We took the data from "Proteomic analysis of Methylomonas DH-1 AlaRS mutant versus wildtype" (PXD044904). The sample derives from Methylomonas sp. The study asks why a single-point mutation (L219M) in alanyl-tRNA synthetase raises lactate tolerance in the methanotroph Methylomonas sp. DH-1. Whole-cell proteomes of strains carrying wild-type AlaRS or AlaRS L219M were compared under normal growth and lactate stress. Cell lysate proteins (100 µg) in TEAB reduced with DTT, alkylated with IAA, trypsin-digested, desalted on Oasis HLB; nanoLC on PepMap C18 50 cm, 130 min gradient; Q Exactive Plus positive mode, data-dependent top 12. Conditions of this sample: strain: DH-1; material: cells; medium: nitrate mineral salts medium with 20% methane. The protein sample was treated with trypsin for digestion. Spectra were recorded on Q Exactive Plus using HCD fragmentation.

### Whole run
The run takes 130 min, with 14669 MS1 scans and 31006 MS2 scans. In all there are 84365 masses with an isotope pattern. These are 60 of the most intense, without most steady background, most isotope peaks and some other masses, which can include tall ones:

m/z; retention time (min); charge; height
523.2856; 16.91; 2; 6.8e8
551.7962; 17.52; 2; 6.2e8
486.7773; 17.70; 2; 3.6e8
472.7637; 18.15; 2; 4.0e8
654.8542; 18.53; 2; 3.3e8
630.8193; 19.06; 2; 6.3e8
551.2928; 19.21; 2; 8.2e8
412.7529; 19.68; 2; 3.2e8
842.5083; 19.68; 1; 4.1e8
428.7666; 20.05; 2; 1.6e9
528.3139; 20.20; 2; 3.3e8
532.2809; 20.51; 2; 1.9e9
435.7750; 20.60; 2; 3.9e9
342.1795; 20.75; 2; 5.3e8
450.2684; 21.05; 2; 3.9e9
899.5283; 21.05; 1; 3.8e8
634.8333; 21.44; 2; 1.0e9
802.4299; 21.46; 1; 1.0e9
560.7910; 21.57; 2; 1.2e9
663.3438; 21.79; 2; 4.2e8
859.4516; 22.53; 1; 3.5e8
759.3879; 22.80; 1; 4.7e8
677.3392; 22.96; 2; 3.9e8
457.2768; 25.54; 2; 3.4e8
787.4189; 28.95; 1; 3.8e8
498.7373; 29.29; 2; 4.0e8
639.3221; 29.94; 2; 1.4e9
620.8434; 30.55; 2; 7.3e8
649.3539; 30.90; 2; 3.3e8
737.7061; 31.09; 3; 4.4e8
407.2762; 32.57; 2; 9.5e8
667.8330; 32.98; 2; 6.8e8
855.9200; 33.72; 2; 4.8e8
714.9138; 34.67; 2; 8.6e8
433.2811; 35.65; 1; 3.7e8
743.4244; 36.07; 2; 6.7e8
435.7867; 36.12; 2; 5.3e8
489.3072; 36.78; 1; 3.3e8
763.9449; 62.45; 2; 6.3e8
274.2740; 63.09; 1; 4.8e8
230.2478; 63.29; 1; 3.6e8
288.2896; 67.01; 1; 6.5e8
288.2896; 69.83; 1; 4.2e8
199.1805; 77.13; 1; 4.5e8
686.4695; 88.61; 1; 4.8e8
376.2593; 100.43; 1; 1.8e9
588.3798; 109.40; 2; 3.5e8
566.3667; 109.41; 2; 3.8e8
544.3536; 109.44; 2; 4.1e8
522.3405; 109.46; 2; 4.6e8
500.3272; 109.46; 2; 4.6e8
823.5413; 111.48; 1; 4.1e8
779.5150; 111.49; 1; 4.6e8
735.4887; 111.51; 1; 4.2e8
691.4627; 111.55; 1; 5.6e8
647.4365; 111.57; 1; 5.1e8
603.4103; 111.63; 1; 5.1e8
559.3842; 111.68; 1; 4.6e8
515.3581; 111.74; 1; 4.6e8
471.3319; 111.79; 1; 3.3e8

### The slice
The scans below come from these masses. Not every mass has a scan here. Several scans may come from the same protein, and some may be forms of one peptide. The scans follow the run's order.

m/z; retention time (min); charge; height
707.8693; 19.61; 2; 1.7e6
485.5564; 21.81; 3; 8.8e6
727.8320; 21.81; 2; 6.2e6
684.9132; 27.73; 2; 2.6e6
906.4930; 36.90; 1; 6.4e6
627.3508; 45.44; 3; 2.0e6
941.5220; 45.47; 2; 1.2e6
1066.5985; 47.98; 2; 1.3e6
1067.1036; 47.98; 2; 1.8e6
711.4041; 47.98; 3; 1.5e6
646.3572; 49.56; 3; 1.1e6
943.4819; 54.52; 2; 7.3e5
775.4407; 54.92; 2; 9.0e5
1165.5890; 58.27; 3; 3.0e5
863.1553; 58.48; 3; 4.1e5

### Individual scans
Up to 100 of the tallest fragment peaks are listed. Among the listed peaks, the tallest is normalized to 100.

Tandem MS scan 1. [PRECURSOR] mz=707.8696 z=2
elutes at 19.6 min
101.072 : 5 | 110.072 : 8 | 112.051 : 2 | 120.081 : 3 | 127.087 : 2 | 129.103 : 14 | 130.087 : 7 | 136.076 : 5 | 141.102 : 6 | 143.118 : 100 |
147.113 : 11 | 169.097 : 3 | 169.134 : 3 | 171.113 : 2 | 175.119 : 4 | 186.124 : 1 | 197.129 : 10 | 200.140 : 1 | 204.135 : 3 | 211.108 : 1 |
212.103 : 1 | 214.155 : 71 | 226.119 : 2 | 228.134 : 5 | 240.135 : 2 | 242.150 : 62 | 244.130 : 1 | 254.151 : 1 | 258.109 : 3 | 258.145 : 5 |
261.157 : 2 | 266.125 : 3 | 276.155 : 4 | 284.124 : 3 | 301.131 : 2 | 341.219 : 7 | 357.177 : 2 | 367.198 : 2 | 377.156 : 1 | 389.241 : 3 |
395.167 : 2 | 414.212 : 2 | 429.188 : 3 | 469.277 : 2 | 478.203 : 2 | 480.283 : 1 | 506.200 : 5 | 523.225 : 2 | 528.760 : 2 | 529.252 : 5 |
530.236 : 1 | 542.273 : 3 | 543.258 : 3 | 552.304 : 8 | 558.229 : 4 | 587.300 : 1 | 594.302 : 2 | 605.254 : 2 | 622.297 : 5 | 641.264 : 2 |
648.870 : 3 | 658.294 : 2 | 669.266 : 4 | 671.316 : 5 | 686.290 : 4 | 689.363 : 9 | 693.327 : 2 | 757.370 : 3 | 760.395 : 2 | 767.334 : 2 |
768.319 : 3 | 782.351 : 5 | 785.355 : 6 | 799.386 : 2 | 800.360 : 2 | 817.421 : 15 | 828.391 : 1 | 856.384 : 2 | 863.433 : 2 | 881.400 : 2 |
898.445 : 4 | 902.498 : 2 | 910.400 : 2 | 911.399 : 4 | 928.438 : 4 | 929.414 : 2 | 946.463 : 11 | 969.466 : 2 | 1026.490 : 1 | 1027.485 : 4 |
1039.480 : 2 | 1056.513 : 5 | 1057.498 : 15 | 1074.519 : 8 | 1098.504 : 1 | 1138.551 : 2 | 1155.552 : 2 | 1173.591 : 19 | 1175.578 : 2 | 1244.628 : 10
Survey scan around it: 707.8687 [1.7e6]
Sequence: [Carbamidomethyl]-LAVQEGAHYLEK (prob. 0.85)
Source protein: Alanine dehydrogenase (A1356_18070, A0A291IIK5, Methylomonas koyamae)
Fragment ions: 101.072 imm Q, 110.072 imm H, 129.103 y1-H2O, 130.087 y1-NH3, 136.076 imm Y, 143.118 a1, 147.113 y1, 171.113 b1, 200.140 internal-VQ-CO, 214.155 a2, 228.134 internal-VQ, 242.150 b2, 258.109 internal-QE, 258.145 y2-H2O, 266.125 internal-GAH, 276.155 y2, 301.131 internal-HY, 341.219 b3, 357.177 internal-VQE, 389.241 y3, 395.167 internal-EGAH, 414.212 internal-HYL, 429.188 internal-GAHY, 469.277 b4, 528.760 y9-H2O(2+), 529.252 y9-NH3(2+), 543.258 internal-HYLE, 552.304 y4, 587.300 y10(2+), 689.363 y5, 760.395 y6, 817.421 y7, 863.433 b8, 946.463 y8, 1056.513 y9-H2O, 1057.498 y9-NH3, 1074.519 y9, 1173.591 y10, 1244.628 y11

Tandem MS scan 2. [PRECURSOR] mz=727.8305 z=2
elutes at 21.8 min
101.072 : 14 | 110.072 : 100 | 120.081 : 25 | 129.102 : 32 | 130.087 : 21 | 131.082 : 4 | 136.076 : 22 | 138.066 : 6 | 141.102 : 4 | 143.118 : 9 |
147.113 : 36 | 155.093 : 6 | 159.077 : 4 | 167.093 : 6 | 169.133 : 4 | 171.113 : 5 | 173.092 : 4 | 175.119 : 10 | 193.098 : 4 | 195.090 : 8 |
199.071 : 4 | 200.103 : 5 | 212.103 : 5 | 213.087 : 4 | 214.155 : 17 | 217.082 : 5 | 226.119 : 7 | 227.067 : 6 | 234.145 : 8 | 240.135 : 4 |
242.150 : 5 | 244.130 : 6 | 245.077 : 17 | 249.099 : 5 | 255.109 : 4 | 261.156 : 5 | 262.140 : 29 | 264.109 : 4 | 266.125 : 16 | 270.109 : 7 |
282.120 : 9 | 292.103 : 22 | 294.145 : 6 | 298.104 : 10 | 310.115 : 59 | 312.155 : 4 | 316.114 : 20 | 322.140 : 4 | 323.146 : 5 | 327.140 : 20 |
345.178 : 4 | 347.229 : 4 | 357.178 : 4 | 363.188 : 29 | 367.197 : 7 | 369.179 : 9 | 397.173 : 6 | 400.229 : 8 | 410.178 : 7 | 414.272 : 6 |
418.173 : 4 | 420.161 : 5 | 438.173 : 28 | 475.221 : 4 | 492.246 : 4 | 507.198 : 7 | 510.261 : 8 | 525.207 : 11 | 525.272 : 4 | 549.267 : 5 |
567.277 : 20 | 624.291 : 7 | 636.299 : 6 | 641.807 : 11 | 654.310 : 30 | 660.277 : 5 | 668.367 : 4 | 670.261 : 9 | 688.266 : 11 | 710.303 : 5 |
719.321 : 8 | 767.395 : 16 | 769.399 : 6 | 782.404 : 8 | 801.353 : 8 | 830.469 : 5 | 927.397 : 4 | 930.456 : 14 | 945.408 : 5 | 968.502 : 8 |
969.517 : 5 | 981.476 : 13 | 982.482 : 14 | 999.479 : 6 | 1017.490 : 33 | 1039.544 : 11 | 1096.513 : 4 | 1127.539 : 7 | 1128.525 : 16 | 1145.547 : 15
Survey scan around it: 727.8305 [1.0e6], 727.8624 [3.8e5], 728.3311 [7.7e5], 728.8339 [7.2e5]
Sequence: DGHQSYLSGFTDK (prob. 0.99)
Source protein: Exosortase (A1507_03605, A0A177N072, Methylomonas koyamae)
Fragment ions: 101.072 imm Q, 110.072 imm H, 120.081 imm F, 129.102 y1-H2O, 130.087 y1-NH3, 136.076 imm Y, 147.113 y1, 167.093 internal-GH-CO, 195.090 internal-GH, 199.071 internal-TD-H2O, 217.082 internal-TD, 244.130 y2-H2O, 262.140 y2, 266.125 internal-HQ, 282.120 a3, 292.103 b3-H2O, 310.115 b3, 323.146 internal-GHQ, 345.178 y3-H2O, 363.188 y3, 410.178 a4, 420.161 b4-H2O, 438.173 b4, 492.246 y4-H2O, 507.198 b5-H2O, 510.261 y4, 525.207 b5, 549.267 y5-H2O, 567.277 y5, 636.299 y6-H2O, 641.807 y11(2+), 654.310 y6, 660.277 a6, 670.261 b6-H2O, 688.266 b6, 719.321 prec-NH3(2+), 767.395 y7, 801.353 b7, 927.397 b9-H2O, 930.456 y8, 945.408 b9, 999.479 y9-H2O, 1017.490 y9, 1127.539 y10-H2O, 1128.525 y10-NH3, 1145.547 y10

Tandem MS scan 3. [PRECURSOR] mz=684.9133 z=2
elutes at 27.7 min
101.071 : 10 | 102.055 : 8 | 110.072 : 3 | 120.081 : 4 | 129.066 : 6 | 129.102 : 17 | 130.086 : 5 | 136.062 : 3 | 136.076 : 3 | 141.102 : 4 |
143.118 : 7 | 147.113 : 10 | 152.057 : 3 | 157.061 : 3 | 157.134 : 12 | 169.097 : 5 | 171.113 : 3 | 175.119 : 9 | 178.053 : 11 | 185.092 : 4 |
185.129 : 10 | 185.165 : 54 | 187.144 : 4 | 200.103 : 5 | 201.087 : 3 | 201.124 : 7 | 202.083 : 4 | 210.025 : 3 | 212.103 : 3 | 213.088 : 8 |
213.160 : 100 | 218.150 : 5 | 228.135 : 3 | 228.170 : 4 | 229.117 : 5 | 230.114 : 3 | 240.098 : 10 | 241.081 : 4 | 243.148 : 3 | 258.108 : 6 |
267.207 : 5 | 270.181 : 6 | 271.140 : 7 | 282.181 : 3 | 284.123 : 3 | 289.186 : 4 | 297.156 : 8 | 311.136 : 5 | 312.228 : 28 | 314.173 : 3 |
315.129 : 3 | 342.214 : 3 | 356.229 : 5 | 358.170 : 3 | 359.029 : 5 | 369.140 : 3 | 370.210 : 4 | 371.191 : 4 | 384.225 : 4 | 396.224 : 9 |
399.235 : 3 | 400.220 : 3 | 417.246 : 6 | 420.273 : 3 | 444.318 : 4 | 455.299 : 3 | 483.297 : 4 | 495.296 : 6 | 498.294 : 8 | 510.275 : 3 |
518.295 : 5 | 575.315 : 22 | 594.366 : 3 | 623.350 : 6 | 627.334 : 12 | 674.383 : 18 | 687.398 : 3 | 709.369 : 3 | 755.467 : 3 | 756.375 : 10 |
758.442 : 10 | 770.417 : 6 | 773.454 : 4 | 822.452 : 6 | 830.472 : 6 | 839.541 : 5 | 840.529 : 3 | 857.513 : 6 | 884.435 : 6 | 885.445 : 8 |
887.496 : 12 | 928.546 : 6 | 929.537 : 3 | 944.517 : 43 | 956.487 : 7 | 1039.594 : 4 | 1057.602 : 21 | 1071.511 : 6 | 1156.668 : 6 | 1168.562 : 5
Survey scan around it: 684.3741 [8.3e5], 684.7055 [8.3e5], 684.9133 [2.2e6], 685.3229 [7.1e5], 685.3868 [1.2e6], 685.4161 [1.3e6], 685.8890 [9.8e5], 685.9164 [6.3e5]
Sequence: VLVLGGGVVGTQAAK (prob. 0.99)
Source protein: Alanine dehydrogenase (A1356_18070, A0A291IIK5, Methylomonas koyamae)
Fragment ions: 101.071 imm Q, 129.102 y1-H2O, 130.086 y1-NH3, 143.118 internal-LG-CO, 147.113 y1, 171.113 internal-LG, 185.165 a2, 200.103 internal-QA, 201.124 y2-NH3, 212.103 internal-TQ-H2O, 213.160 b2, 218.150 y2, 228.135 internal-LGG, 230.114 internal-TQ, 270.181 internal-VLG, 271.140 internal-QAA, 289.186 y3, 312.228 b3, 358.170 internal-GTQA, 399.235 y4-H2O, 400.220 y4-NH3, 417.246 y4, 518.295 y5, 575.315 y6, 674.383 y7, 773.454 y8, 830.472 y9, 887.496 y10, 944.517 y11, 1039.594 y12-H2O, 1057.602 y12, 1156.668 y13

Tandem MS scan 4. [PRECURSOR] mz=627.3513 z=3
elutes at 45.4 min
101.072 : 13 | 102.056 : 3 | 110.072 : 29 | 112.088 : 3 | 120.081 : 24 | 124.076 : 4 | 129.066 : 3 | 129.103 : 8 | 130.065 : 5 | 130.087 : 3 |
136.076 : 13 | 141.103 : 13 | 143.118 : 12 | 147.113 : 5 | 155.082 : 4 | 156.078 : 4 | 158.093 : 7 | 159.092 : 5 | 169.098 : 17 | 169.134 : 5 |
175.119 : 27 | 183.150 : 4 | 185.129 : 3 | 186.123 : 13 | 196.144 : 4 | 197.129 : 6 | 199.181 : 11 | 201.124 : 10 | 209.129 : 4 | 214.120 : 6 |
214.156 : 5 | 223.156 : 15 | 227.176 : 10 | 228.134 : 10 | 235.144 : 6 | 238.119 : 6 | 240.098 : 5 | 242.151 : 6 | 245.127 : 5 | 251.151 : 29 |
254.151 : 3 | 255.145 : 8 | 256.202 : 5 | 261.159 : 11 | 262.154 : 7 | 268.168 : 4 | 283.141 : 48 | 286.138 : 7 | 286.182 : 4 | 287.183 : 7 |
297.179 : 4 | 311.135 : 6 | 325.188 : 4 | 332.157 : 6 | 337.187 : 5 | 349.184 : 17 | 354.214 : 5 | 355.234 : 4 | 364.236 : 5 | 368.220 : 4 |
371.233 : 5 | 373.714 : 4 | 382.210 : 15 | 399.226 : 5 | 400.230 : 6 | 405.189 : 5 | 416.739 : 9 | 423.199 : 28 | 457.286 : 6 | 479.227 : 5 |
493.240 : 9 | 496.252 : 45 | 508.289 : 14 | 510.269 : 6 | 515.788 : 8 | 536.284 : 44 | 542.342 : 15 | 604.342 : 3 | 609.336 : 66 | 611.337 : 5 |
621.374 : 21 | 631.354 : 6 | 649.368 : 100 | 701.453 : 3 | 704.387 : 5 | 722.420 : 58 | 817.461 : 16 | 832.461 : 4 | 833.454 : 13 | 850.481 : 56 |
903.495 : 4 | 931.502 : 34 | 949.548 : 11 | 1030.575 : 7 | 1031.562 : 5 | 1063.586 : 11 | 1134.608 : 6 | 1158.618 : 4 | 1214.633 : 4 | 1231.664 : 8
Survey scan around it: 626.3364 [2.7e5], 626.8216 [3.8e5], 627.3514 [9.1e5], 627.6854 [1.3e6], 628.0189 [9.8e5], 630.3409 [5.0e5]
Sequence: HLGDILPANVQLLFSSR (prob. 0.99)
Source protein: Alanine dehydrogenase (A1356_18070, A0A291IIK5, Methylomonas koyamae)
Fragment ions: 101.072 imm Q, 110.072 imm H, 112.088 imm R-NH3, 120.081 imm F, 141.103 internal-PA-CO, 158.093 y1-NH3, 169.098 internal-PA, 175.119 y1, 186.123 internal-NV-CO, 199.181 internal-IL-CO, 214.120 internal-NV, 214.156 internal-QL-CO, 223.156 a2, 227.176 internal-IL, 228.134 internal-VQ, 242.151 internal-QL, 245.127 y2-NH3, 251.151 b2, 261.159 internal-LF, 262.154 y2, 283.141 internal-PAN, 286.138 internal-LGD, 325.188 b6(2+), 332.157 y3-NH3, 349.184 y3, 355.234 internal-QLL, 373.714 b7(2+), 382.210 internal-PANV, 399.226 internal-LGDI, 400.230 b8-H2O(2+), 405.189 b4-H2O, 416.739 y7-H2O(2+), 423.199 b4, 479.227 y4-NH3, 496.252 y4, 508.289 a5, 510.269 internal-PANVQ, 515.788 b10(2+), 536.284 b5, 609.336 y5, 621.374 a6, 631.354 b6-H2O, 649.368 b6, 722.420 y6, 817.461 b8, 832.461 y7-H2O, 833.454 y7-NH3, 850.481 y7, 931.502 b9, 949.548 y8, 1030.575 b10, 1063.586 y9, 1158.618 b11

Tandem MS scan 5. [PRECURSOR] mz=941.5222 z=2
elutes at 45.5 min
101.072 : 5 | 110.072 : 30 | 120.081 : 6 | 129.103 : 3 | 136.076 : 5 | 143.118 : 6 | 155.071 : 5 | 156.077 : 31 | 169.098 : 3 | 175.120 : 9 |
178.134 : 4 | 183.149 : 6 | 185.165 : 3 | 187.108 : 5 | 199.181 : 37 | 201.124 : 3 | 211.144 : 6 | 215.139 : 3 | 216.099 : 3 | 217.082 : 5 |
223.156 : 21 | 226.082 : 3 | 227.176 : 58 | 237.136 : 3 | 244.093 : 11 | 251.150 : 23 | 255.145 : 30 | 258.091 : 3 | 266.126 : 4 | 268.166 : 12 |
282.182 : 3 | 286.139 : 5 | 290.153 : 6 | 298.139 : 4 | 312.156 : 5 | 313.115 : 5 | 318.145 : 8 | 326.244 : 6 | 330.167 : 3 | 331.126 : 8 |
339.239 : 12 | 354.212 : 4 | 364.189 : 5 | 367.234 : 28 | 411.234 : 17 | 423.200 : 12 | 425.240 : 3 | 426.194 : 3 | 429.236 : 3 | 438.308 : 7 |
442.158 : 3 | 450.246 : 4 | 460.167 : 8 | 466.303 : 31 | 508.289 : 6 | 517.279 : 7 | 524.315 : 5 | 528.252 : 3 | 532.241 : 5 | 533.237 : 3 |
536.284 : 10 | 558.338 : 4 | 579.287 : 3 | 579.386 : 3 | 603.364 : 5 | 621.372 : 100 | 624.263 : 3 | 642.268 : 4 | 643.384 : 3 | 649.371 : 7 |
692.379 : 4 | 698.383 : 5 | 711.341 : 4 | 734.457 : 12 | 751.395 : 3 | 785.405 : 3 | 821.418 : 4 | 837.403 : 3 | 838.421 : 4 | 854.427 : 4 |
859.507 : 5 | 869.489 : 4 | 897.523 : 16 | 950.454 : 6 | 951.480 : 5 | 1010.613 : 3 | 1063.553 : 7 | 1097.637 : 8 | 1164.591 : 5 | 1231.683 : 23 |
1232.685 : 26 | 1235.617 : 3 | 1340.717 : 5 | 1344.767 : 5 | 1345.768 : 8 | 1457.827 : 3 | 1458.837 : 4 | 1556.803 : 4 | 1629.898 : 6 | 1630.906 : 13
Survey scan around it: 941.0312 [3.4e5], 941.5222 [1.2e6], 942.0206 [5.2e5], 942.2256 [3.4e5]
Sequence: HLGDILPANVQLLFSSR with an M+2 precursor (prob. 0.35)
Source protein: Alanine dehydrogenase (A1356_18070, A0A291IIK5, Methylomonas koyamae), if the peptide is right
Fragment ions: 101.072 imm Q, 110.072 imm H, 120.081 imm F, 175.120 y1, 223.156 a2, 251.150 b2, 423.200 b4, 508.289 a5, 536.284 b5, 621.372 a6, 649.371 b6, 1231.683 y11, 1232.685 y11 iso1, 1344.767 y12, 1345.768 y12 iso1, 1629.898 y15, 1630.906 y15 iso1

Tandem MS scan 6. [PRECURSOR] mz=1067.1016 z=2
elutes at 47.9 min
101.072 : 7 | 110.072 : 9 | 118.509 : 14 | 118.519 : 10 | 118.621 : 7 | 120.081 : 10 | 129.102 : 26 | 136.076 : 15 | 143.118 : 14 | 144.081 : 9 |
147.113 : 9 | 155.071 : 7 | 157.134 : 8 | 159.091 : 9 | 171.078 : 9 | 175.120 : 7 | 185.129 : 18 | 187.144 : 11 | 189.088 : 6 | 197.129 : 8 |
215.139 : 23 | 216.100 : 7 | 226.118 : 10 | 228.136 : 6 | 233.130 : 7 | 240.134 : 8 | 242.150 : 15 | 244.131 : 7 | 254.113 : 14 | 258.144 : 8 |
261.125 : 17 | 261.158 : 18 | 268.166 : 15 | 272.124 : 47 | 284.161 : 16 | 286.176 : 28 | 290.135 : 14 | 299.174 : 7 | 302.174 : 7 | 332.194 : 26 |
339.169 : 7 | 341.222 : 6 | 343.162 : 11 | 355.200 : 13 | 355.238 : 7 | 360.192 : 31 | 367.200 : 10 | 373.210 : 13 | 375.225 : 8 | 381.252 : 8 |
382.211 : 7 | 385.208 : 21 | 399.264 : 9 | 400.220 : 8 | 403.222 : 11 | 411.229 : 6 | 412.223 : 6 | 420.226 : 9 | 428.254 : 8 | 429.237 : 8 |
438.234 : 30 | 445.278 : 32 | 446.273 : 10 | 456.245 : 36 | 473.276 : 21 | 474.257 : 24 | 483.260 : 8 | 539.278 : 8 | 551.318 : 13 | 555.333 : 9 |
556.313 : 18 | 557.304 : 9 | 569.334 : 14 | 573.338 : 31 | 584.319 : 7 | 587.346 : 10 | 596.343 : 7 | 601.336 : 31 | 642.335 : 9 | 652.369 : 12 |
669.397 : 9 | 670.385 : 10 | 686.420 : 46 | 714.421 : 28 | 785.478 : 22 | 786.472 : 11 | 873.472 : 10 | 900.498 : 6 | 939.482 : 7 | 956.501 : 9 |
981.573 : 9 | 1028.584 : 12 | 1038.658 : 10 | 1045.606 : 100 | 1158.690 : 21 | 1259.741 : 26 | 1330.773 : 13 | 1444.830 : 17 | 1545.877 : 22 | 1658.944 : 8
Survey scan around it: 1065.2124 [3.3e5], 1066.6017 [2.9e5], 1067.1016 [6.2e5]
Sequence: TSTLALTNATLPYVLQLANK with an M+1 precursor (prob. 0.99)
Source protein: Alanine dehydrogenase (A1356_18070, A0A291IIK5, Methylomonas koyamae)
Fragment ions: 101.072 imm Q, 129.102 y1-H2O, 136.076 imm Y, 147.113 y1, 157.134 internal-LA-CO, 171.078 b2-H2O, 185.129 internal-LA, 187.144 internal-TL-CO, 189.088 b2, 197.129 internal-TL-H2O, 215.139 internal-TL, 216.100 internal-TN, 233.130 internal-PY-CO, 242.150 internal-LQ, 244.131 y2-NH3, 261.125 internal-PY, 261.158 y2, 268.166 internal-TLA-H2O, 272.124 b3-H2O, 284.161 internal-STL-H2O, 286.176 internal-TLA, 290.135 b3, 299.174 internal-LAN, 302.174 internal-STL, 332.194 y3, 341.222 internal-VLQ, 355.238 internal-LQL, 360.192 internal-PYV, 373.210 internal-STLA, 375.225 a4, 385.208 b4-H2O, 399.264 internal-TLAL, 400.220 internal-ALTN, 403.222 b4, 428.254 y4-NH3, 445.278 y4, 456.245 b5-H2O, 473.276 internal-LPYV, 474.257 b5, 556.313 y5-NH3, 569.334 b6-H2O, 573.338 y5, 587.346 b6, 601.336 internal-PYVLQ, 669.397 y6-NH3, 670.385 b7-H2O, 686.420 y6, 714.421 internal-PYVLQL, 785.478 y7, 873.472 b9, 956.501 b10-H2O, 1028.584 y9-NH3, 1045.606 y9, 1158.690 y10, 1259.741 y11, 1330.773 y12, 1444.830 y13, 1545.877 y14, 1658.944 y15

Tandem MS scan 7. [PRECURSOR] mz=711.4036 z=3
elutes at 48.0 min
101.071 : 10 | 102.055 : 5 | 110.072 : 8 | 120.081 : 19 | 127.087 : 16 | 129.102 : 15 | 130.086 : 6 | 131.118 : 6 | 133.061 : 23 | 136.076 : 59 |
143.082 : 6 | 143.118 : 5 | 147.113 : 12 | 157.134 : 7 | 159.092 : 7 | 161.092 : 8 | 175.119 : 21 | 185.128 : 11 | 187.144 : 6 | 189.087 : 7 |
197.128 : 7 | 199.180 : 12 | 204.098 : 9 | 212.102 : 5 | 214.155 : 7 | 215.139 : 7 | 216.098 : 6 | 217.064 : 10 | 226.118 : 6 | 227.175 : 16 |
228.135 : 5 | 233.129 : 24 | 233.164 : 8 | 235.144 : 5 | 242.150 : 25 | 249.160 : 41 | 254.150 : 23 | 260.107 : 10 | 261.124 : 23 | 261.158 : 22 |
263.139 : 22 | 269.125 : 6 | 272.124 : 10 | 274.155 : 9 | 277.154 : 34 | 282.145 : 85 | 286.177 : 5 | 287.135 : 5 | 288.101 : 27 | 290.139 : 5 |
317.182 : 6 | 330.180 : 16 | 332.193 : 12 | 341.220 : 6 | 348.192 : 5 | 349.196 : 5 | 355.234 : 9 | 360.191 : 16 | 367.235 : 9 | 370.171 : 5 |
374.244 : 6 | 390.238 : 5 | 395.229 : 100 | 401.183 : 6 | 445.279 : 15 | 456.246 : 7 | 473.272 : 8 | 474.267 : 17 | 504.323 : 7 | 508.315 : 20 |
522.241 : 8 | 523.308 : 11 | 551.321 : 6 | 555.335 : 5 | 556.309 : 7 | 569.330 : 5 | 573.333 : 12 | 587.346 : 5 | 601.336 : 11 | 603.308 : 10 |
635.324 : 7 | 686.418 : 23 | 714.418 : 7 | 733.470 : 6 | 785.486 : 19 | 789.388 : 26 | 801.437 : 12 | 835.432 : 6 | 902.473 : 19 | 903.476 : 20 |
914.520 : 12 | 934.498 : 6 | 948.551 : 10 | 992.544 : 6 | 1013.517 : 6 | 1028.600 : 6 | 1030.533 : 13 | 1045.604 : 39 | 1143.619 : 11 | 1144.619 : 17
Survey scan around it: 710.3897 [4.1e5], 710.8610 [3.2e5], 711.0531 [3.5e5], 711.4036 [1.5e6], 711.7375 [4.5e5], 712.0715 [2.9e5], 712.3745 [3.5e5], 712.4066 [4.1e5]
Sequence: TSTLALTNATLPYVLQLANK (prob. 0.99)
Source protein: Alanine dehydrogenase (A1356_18070, A0A291IIK5, Methylomonas koyamae)
Fragment ions: 101.071 imm Q, 129.102 y1-H2O, 130.086 y1-NH3, 136.076 imm Y, 147.113 y1, 161.092 a2, 189.087 b2, 261.158 y2, 269.125 internal-TNA-H2O, 272.124 b3-H2O, 286.177 internal-TLA, 287.135 internal-TNA, 290.139 b3, 332.193 y3, 341.220 internal-VLQ, 355.234 internal-LQL, 360.191 internal-PYV, 445.279 y4, 456.246 b5-H2O, 473.272 internal-LPYV, 523.308 y9(2+), 556.309 y5-NH3, 569.330 b6-H2O, 573.333 y5, 587.346 b6, 601.336 internal-PYVLQ, 686.418 y6, 714.418 internal-PYVLQL, 785.486 y7, 948.551 y8, 1045.604 y9

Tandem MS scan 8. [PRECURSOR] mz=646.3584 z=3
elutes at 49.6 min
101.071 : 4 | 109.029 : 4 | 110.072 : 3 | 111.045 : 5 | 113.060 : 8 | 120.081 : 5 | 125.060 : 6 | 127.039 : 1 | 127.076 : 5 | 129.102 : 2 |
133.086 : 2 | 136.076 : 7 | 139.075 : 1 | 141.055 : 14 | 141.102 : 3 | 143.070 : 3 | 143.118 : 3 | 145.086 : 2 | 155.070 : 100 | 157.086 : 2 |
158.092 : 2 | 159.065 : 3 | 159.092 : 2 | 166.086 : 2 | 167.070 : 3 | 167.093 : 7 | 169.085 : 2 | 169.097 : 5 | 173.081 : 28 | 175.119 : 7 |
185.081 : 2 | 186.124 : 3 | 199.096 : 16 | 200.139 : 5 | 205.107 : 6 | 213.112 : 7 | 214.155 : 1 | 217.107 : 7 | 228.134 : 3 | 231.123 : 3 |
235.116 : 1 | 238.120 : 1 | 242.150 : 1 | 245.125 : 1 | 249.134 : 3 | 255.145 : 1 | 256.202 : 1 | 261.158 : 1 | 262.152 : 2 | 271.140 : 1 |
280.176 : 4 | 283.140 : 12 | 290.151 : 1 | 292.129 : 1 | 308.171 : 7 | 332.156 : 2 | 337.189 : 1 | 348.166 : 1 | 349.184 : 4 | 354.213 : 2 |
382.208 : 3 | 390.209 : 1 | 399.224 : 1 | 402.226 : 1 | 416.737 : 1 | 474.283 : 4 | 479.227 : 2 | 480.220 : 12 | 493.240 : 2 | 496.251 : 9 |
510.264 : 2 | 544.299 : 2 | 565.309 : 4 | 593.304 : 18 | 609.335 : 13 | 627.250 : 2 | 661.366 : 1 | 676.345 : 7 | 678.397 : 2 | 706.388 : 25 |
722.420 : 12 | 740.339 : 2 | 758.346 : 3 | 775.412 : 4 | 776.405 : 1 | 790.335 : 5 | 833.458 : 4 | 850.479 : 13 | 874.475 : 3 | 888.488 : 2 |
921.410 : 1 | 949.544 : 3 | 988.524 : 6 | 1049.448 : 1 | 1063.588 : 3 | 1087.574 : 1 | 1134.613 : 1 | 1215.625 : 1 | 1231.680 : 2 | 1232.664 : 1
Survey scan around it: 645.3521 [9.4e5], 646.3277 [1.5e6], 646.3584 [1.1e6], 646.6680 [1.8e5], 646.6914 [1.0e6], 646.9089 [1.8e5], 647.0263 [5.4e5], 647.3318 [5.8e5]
Compared with scan 4, this peptide measures about 57.02 Da heavier. Recurring here: that scan's y2, y3, y4, y5, y6, y7, y8 and y9. Shifted by that mass, divided by the ion's charge: that scan's b2 to 308.171, b4 to 480.220, b5 to 593.304, b6 to 706.388, b7(2+) to 402.226.
Sequence: [Carbamidomethyl]-HLGDILPANVQLLFSSR (prob. 0.55); H[Carbamidomethyl]LGDILPANVQLLFSSR (prob. 0.15)
Source protein: Alanine dehydrogenase (A1356_18070, A0A291IIK5, Methylomonas koyamae), if the peptide is right
Fragment ions (best match): 101.071 imm Q, 110.072 imm H, 120.081 imm F, 158.092 y1-NH3, 167.093 a1, 175.119 y1, 245.125 y2-NH3, 262.152 y2, 280.176 a2, 283.140 internal-PAN, 308.171 b2, 332.156 y3-NH3, 349.184 y3, 382.208 internal-PANV, 399.224 internal-LGDI, 402.226 b7(2+), 416.737 y7-H2O(2+), 479.227 y4-NH3, 480.220 b4, 496.251 y4, 510.264 internal-PANVQ, 544.299 b10(2+), 565.309 a5, 593.304 b5, 609.335 y5, 678.397 a6, 706.388 b6, 722.420 y6, 833.458 y7-NH3, 850.479 y7, 874.475 b8, 949.544 y8, 988.524 b9, 1063.588 y9, 1134.613 y10, 1231.680 y11

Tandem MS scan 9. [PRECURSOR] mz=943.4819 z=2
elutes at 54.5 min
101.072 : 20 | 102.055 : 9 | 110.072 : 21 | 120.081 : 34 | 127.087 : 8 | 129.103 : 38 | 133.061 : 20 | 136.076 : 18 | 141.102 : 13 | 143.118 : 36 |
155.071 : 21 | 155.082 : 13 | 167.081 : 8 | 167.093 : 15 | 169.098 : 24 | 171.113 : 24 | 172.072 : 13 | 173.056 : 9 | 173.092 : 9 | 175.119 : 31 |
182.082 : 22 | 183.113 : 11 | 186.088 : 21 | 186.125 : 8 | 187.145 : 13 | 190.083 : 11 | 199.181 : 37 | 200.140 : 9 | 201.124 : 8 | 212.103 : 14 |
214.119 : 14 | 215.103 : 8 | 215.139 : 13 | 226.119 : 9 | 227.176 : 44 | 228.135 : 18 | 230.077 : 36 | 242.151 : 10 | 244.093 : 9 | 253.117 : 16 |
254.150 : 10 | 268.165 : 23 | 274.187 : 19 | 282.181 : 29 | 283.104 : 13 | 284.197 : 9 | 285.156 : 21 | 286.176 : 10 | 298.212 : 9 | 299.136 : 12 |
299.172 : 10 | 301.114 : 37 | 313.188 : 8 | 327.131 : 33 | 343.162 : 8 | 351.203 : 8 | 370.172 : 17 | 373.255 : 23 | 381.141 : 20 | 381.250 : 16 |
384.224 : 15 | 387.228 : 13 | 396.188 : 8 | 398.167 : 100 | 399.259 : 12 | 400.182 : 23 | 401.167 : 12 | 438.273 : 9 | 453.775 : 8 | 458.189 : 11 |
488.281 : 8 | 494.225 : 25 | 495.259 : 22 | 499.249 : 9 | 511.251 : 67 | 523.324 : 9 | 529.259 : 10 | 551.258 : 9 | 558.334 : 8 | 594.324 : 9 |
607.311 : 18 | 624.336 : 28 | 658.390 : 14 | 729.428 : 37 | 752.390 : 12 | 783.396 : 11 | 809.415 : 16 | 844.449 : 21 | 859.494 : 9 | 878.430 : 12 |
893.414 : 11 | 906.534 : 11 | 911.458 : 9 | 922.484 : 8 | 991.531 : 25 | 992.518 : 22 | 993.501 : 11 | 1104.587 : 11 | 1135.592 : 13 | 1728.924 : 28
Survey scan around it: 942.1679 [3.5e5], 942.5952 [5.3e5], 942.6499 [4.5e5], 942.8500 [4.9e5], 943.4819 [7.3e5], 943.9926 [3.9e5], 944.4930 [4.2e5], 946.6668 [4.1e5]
Sequence: DNPALLQGLNVVDGQVAY (prob. 0.98)
Source protein: Alanine dehydrogenase (A1356_18070, A0A291IIK5, Methylomonas koyamae)
Fragment ions: 101.072 imm Q, 136.076 imm Y, 182.082 y1, 230.077 b2, 253.117 y2, 282.181 internal-PAL, 285.156 internal-GLN, 298.212 internal-ALL, 299.136 a3, 299.172 internal-LQG, 301.114 internal-DGQ, 313.188 internal-NVV, 327.131 b3, 370.172 a4, 381.141 b4-NH3, 384.224 internal-GLNV, 398.167 b4, 400.182 internal-VDGQ, 494.225 b5-NH3, 511.251 b5, 523.324 internal-PALLQ, 607.311 b6-NH3, 624.336 b6, 752.390 b7, 809.415 b8, 922.484 b9, 1135.592 b11

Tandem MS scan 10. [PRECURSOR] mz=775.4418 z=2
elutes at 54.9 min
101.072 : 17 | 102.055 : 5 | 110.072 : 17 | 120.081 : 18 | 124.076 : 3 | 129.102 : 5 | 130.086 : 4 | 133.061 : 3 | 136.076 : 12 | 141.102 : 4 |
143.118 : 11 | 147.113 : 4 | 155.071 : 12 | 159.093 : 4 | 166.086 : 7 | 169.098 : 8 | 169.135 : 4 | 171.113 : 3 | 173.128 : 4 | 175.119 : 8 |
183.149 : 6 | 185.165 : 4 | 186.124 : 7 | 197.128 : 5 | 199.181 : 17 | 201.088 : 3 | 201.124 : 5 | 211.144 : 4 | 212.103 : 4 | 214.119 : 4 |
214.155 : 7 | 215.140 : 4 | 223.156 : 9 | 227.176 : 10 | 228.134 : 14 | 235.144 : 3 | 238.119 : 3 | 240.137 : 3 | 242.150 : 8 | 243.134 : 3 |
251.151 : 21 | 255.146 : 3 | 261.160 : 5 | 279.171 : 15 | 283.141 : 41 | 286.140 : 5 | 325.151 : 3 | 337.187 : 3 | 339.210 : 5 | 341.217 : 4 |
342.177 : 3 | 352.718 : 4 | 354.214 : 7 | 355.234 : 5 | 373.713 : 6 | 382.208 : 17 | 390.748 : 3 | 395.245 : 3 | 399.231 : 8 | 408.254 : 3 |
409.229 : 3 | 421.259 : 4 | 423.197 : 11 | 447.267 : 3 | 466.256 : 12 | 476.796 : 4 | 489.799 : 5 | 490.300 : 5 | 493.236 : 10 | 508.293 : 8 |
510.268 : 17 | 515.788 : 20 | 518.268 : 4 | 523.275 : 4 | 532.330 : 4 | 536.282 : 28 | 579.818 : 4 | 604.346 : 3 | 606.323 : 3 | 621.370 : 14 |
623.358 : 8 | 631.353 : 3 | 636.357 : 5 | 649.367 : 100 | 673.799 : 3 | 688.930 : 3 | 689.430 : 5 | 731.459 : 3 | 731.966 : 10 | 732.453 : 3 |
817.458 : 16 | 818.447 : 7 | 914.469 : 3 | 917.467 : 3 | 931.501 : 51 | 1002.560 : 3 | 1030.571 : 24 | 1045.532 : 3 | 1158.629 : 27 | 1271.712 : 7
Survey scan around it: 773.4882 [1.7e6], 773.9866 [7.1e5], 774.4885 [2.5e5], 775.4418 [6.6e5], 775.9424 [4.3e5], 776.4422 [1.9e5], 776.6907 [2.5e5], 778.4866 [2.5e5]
Against scan 4, the neutral mass is about 330.16 Da lighter. Recurring here: scan 4's b5, b6, b7(2+), b8, b9, b10, b10(2+) and b11. Moved by the same mass: that scan's y4 to 166.086 (y1 here), y5 to 279.171 (y2 here).
Sequence: HLGDILPANVQLLF (prob. 0.99)
Source protein: Alanine dehydrogenase (A1356_18070, A0A291IIK5, Methylomonas koyamae)
Fragment ions: 101.072 imm Q, 110.072 imm H, 120.081 imm F, 141.102 internal-PA-CO, 143.118 internal-LG-CO, 166.086 y1, 169.098 internal-PA, 171.113 internal-LG, 183.149 internal-LP-CO, 186.124 internal-NV-CO, 199.181 internal-IL-CO, 211.144 internal-LP, 214.119 internal-NV, 214.155 internal-QL-CO, 223.156 a2, 227.176 internal-IL, 228.134 internal-VQ, 242.150 internal-QL, 251.151 b2, 261.160 y2-H2O, 279.171 y2, 283.141 internal-PAN, 286.140 internal-LGD, 341.217 internal-VQL, 342.177 internal-NVQ, 355.234 internal-QLL, 373.713 b7(2+), 382.208 internal-PANV, 409.229 b8(2+), 423.197 b4, 466.256 b9(2+), 510.268 internal-PANVQ, 515.788 b10(2+), 518.268 b5-H2O, 536.282 b5, 579.818 b11(2+), 621.370 a6, 631.353 b6-H2O, 636.357 b12(2+), 649.367 b6, 817.458 b8, 914.469 b9-NH3, 931.501 b9, 1030.571 b10, 1158.629 b11, 1271.712 b12

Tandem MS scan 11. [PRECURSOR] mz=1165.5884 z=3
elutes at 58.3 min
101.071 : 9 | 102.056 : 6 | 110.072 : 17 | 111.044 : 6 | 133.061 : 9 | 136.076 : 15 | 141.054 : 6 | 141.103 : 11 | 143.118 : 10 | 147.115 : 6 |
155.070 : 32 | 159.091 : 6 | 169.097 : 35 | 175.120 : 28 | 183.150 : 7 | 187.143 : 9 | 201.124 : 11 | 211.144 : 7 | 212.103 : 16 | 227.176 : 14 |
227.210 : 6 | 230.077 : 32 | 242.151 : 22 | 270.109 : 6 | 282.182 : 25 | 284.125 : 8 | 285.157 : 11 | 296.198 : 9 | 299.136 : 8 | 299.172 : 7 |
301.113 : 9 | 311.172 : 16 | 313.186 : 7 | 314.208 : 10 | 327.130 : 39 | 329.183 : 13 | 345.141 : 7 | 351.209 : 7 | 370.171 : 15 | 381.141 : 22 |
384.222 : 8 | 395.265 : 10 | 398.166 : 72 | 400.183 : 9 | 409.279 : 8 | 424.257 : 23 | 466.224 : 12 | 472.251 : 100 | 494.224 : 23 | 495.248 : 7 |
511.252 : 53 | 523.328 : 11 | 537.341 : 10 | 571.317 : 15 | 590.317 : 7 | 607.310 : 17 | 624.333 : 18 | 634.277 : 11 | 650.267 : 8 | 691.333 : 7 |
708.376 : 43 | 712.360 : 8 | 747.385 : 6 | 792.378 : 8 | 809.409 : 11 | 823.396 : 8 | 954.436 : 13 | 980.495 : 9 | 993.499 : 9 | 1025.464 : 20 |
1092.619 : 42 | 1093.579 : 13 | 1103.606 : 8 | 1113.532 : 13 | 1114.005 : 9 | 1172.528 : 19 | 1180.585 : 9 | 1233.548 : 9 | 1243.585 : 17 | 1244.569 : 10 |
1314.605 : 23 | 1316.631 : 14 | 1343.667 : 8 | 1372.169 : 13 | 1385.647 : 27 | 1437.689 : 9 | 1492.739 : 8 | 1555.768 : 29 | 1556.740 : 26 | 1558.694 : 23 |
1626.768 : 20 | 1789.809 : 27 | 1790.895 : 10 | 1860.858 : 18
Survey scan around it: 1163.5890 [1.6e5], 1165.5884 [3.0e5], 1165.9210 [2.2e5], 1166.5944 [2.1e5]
Against scan 9, the neutral mass is about 1608.79 Da heavier. Recurring here: scan 9's b2, b3, b4, b5, b6 and b8.
Sequence: DNPALLQGLN[Deamidated]VVDGQVAYAGIAAAFAMDHVPAER (prob. 0.65); DNPALLQGLNVVDGQ[Deamidated]VAYAGIAAAFAMDHVPAER (prob. 0.25)
Source protein: Alanine dehydrogenase (A1356_18070, A0A291IIK5, Methylomonas koyamae)
Fragment ions (best match): 101.071 imm Q, 102.056 imm E, 110.072 imm H, 136.076 imm Y, 141.103 internal-PA-CO, 169.097 internal-PA, 175.120 y1, 212.103 internal-NP, 227.176 internal-LL, 230.077 b2, 242.151 internal-LQ, 282.182 internal-PAL, 285.157 internal-GQV, 299.136 a3, 299.172 internal-LQG, 301.113 internal-DGQ, 313.186 internal-AGIA, 327.130 b3, 370.171 a4, 381.141 b4-NH3, 395.265 internal-PALL, 398.166 b4, 400.183 internal-VDGQ, 472.251 y4, 494.224 b5-NH3, 511.252 b5, 571.317 y5, 607.310 b6-NH3, 624.333 b6, 708.376 y6, 792.378 b8-NH3, 809.409 b8, 823.396 y7, 954.436 y8, 980.495 y19(2+), 1025.464 y9, 1172.528 y10, 1243.585 y11, 1314.605 y12, 1343.667 y26(2+), 1372.169 y27(2+), 1385.647 y13, 1492.739 y29(2+), 1555.768 y15

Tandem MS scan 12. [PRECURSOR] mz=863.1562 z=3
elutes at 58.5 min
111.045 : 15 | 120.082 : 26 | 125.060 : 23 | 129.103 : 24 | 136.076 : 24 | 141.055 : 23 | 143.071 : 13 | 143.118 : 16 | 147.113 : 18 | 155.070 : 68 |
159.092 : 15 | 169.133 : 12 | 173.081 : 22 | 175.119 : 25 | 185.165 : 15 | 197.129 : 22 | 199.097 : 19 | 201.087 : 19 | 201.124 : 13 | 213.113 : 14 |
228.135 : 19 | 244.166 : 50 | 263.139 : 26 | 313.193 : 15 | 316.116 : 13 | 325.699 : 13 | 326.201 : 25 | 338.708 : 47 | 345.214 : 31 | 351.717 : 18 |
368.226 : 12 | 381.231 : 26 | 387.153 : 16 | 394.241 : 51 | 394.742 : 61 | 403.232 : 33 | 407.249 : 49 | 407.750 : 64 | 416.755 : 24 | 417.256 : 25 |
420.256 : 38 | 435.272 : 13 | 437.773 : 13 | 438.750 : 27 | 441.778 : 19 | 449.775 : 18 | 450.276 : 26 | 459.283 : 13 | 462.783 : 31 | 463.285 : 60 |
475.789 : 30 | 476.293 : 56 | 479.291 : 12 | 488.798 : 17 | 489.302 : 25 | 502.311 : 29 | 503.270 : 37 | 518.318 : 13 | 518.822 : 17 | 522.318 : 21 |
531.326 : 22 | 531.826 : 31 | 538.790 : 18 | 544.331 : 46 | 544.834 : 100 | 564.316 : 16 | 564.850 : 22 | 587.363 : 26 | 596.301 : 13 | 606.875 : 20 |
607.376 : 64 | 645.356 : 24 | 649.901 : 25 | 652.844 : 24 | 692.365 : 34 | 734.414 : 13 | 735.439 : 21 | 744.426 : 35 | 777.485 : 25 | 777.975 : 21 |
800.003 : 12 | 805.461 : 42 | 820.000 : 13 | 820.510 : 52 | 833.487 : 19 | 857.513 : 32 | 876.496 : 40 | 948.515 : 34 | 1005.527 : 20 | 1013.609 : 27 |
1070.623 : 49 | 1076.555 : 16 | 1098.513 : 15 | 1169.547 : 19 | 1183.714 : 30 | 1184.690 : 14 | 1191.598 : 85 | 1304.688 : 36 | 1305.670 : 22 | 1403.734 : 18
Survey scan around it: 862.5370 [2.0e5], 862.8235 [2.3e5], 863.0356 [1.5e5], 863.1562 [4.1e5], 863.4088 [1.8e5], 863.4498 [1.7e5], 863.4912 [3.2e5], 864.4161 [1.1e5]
Sequence: HAILEQLAEADLVIGGVLVTGAATPK with an M+1 precursor (prob. 0.99)
Source protein: Alanine dehydrogenase (A1356_18070, A0A291IIK5, Methylomonas koyamae)
Fragment ions: 129.103 y1-H2O, 147.113 y1, 228.135 internal-IGG, 244.166 y2, 316.116 internal-EAD, 345.214 y3, 387.153 internal-AEAD, 403.232 b7(2+), 417.256 b4-H2O, 420.256 y9-H2O(2+), 435.272 b4, 438.750 b8(2+), 503.270 b9(2+), 538.790 b10(2+), 564.316 b5, 596.301 b11(2+), 645.356 y7, 652.844 b12(2+), 692.365 b6, 744.426 y8, 805.461 b7, 857.513 y9, 876.496 b8, 1005.527 b9, 1013.609 y11, 1070.623 y12, 1076.555 b10, 1183.714 y13, 1191.598 b11, 1304.688 b12, 1403.734 b13

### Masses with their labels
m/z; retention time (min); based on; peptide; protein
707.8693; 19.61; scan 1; [Carbamidomethyl]-LAVQEGAHYLEK; Alanine dehydrogenase (A0A291IIK5)
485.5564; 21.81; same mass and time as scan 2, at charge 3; DGHQSYLSGFTDK; Exosortase (A0A177N072)
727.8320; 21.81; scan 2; DGHQSYLSGFTDK; Exosortase (A0A177N072)
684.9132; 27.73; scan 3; VLVLGGGVVGTQAAK; Alanine dehydrogenase (A0A291IIK5)
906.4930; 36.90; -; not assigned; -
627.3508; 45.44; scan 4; HLGDILPANVQLLFSSR; Alanine dehydrogenase (A0A291IIK5)
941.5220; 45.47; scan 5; HLGDILPANVQLLFSSR with an M+2 precursor (only a guess); Alanine dehydrogenase (A0A291IIK5), if the peptide is right
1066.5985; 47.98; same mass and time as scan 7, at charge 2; TSTLALTNATLPYVLQLANK; Alanine dehydrogenase (A0A291IIK5)
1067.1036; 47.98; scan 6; TSTLALTNATLPYVLQLANK with an M+1 precursor; Alanine dehydrogenase (A0A291IIK5)
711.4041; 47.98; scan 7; TSTLALTNATLPYVLQLANK; Alanine dehydrogenase (A0A291IIK5)
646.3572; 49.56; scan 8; [Carbamidomethyl]-HLGDILPANVQLLFSSR (uncertain); Alanine dehydrogenase (A0A291IIK5), if the peptide is right
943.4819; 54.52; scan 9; DNPALLQGLNVVDGQVAY; Alanine dehydrogenase (A0A291IIK5)
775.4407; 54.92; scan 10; HLGDILPANVQLLF; Alanine dehydrogenase (A0A291IIK5)
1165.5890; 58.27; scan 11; DNPALLQGLN[Deamidated]VVDGQVAYAGIAAAFAMDHVPAER (site uncertain); Alanine dehydrogenase (A0A291IIK5)
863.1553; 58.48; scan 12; HAILEQLAEADLVIGGVLVTGAATPK with an M+1 precursor; Alanine dehydrogenase (A0A291IIK5)

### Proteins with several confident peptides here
- Scans 1, 3, 4, 6, 7, 9, 10, 11 and 12: 8 peptides of Alanine dehydrogenase (A1356_18070, A0A291IIK5, Methylomonas koyamae). These scans cover residues 140-151, 171-185, 206-248, 308-327 and 335-368 of its 371 residues. Scans 5 and 8 may belong here too.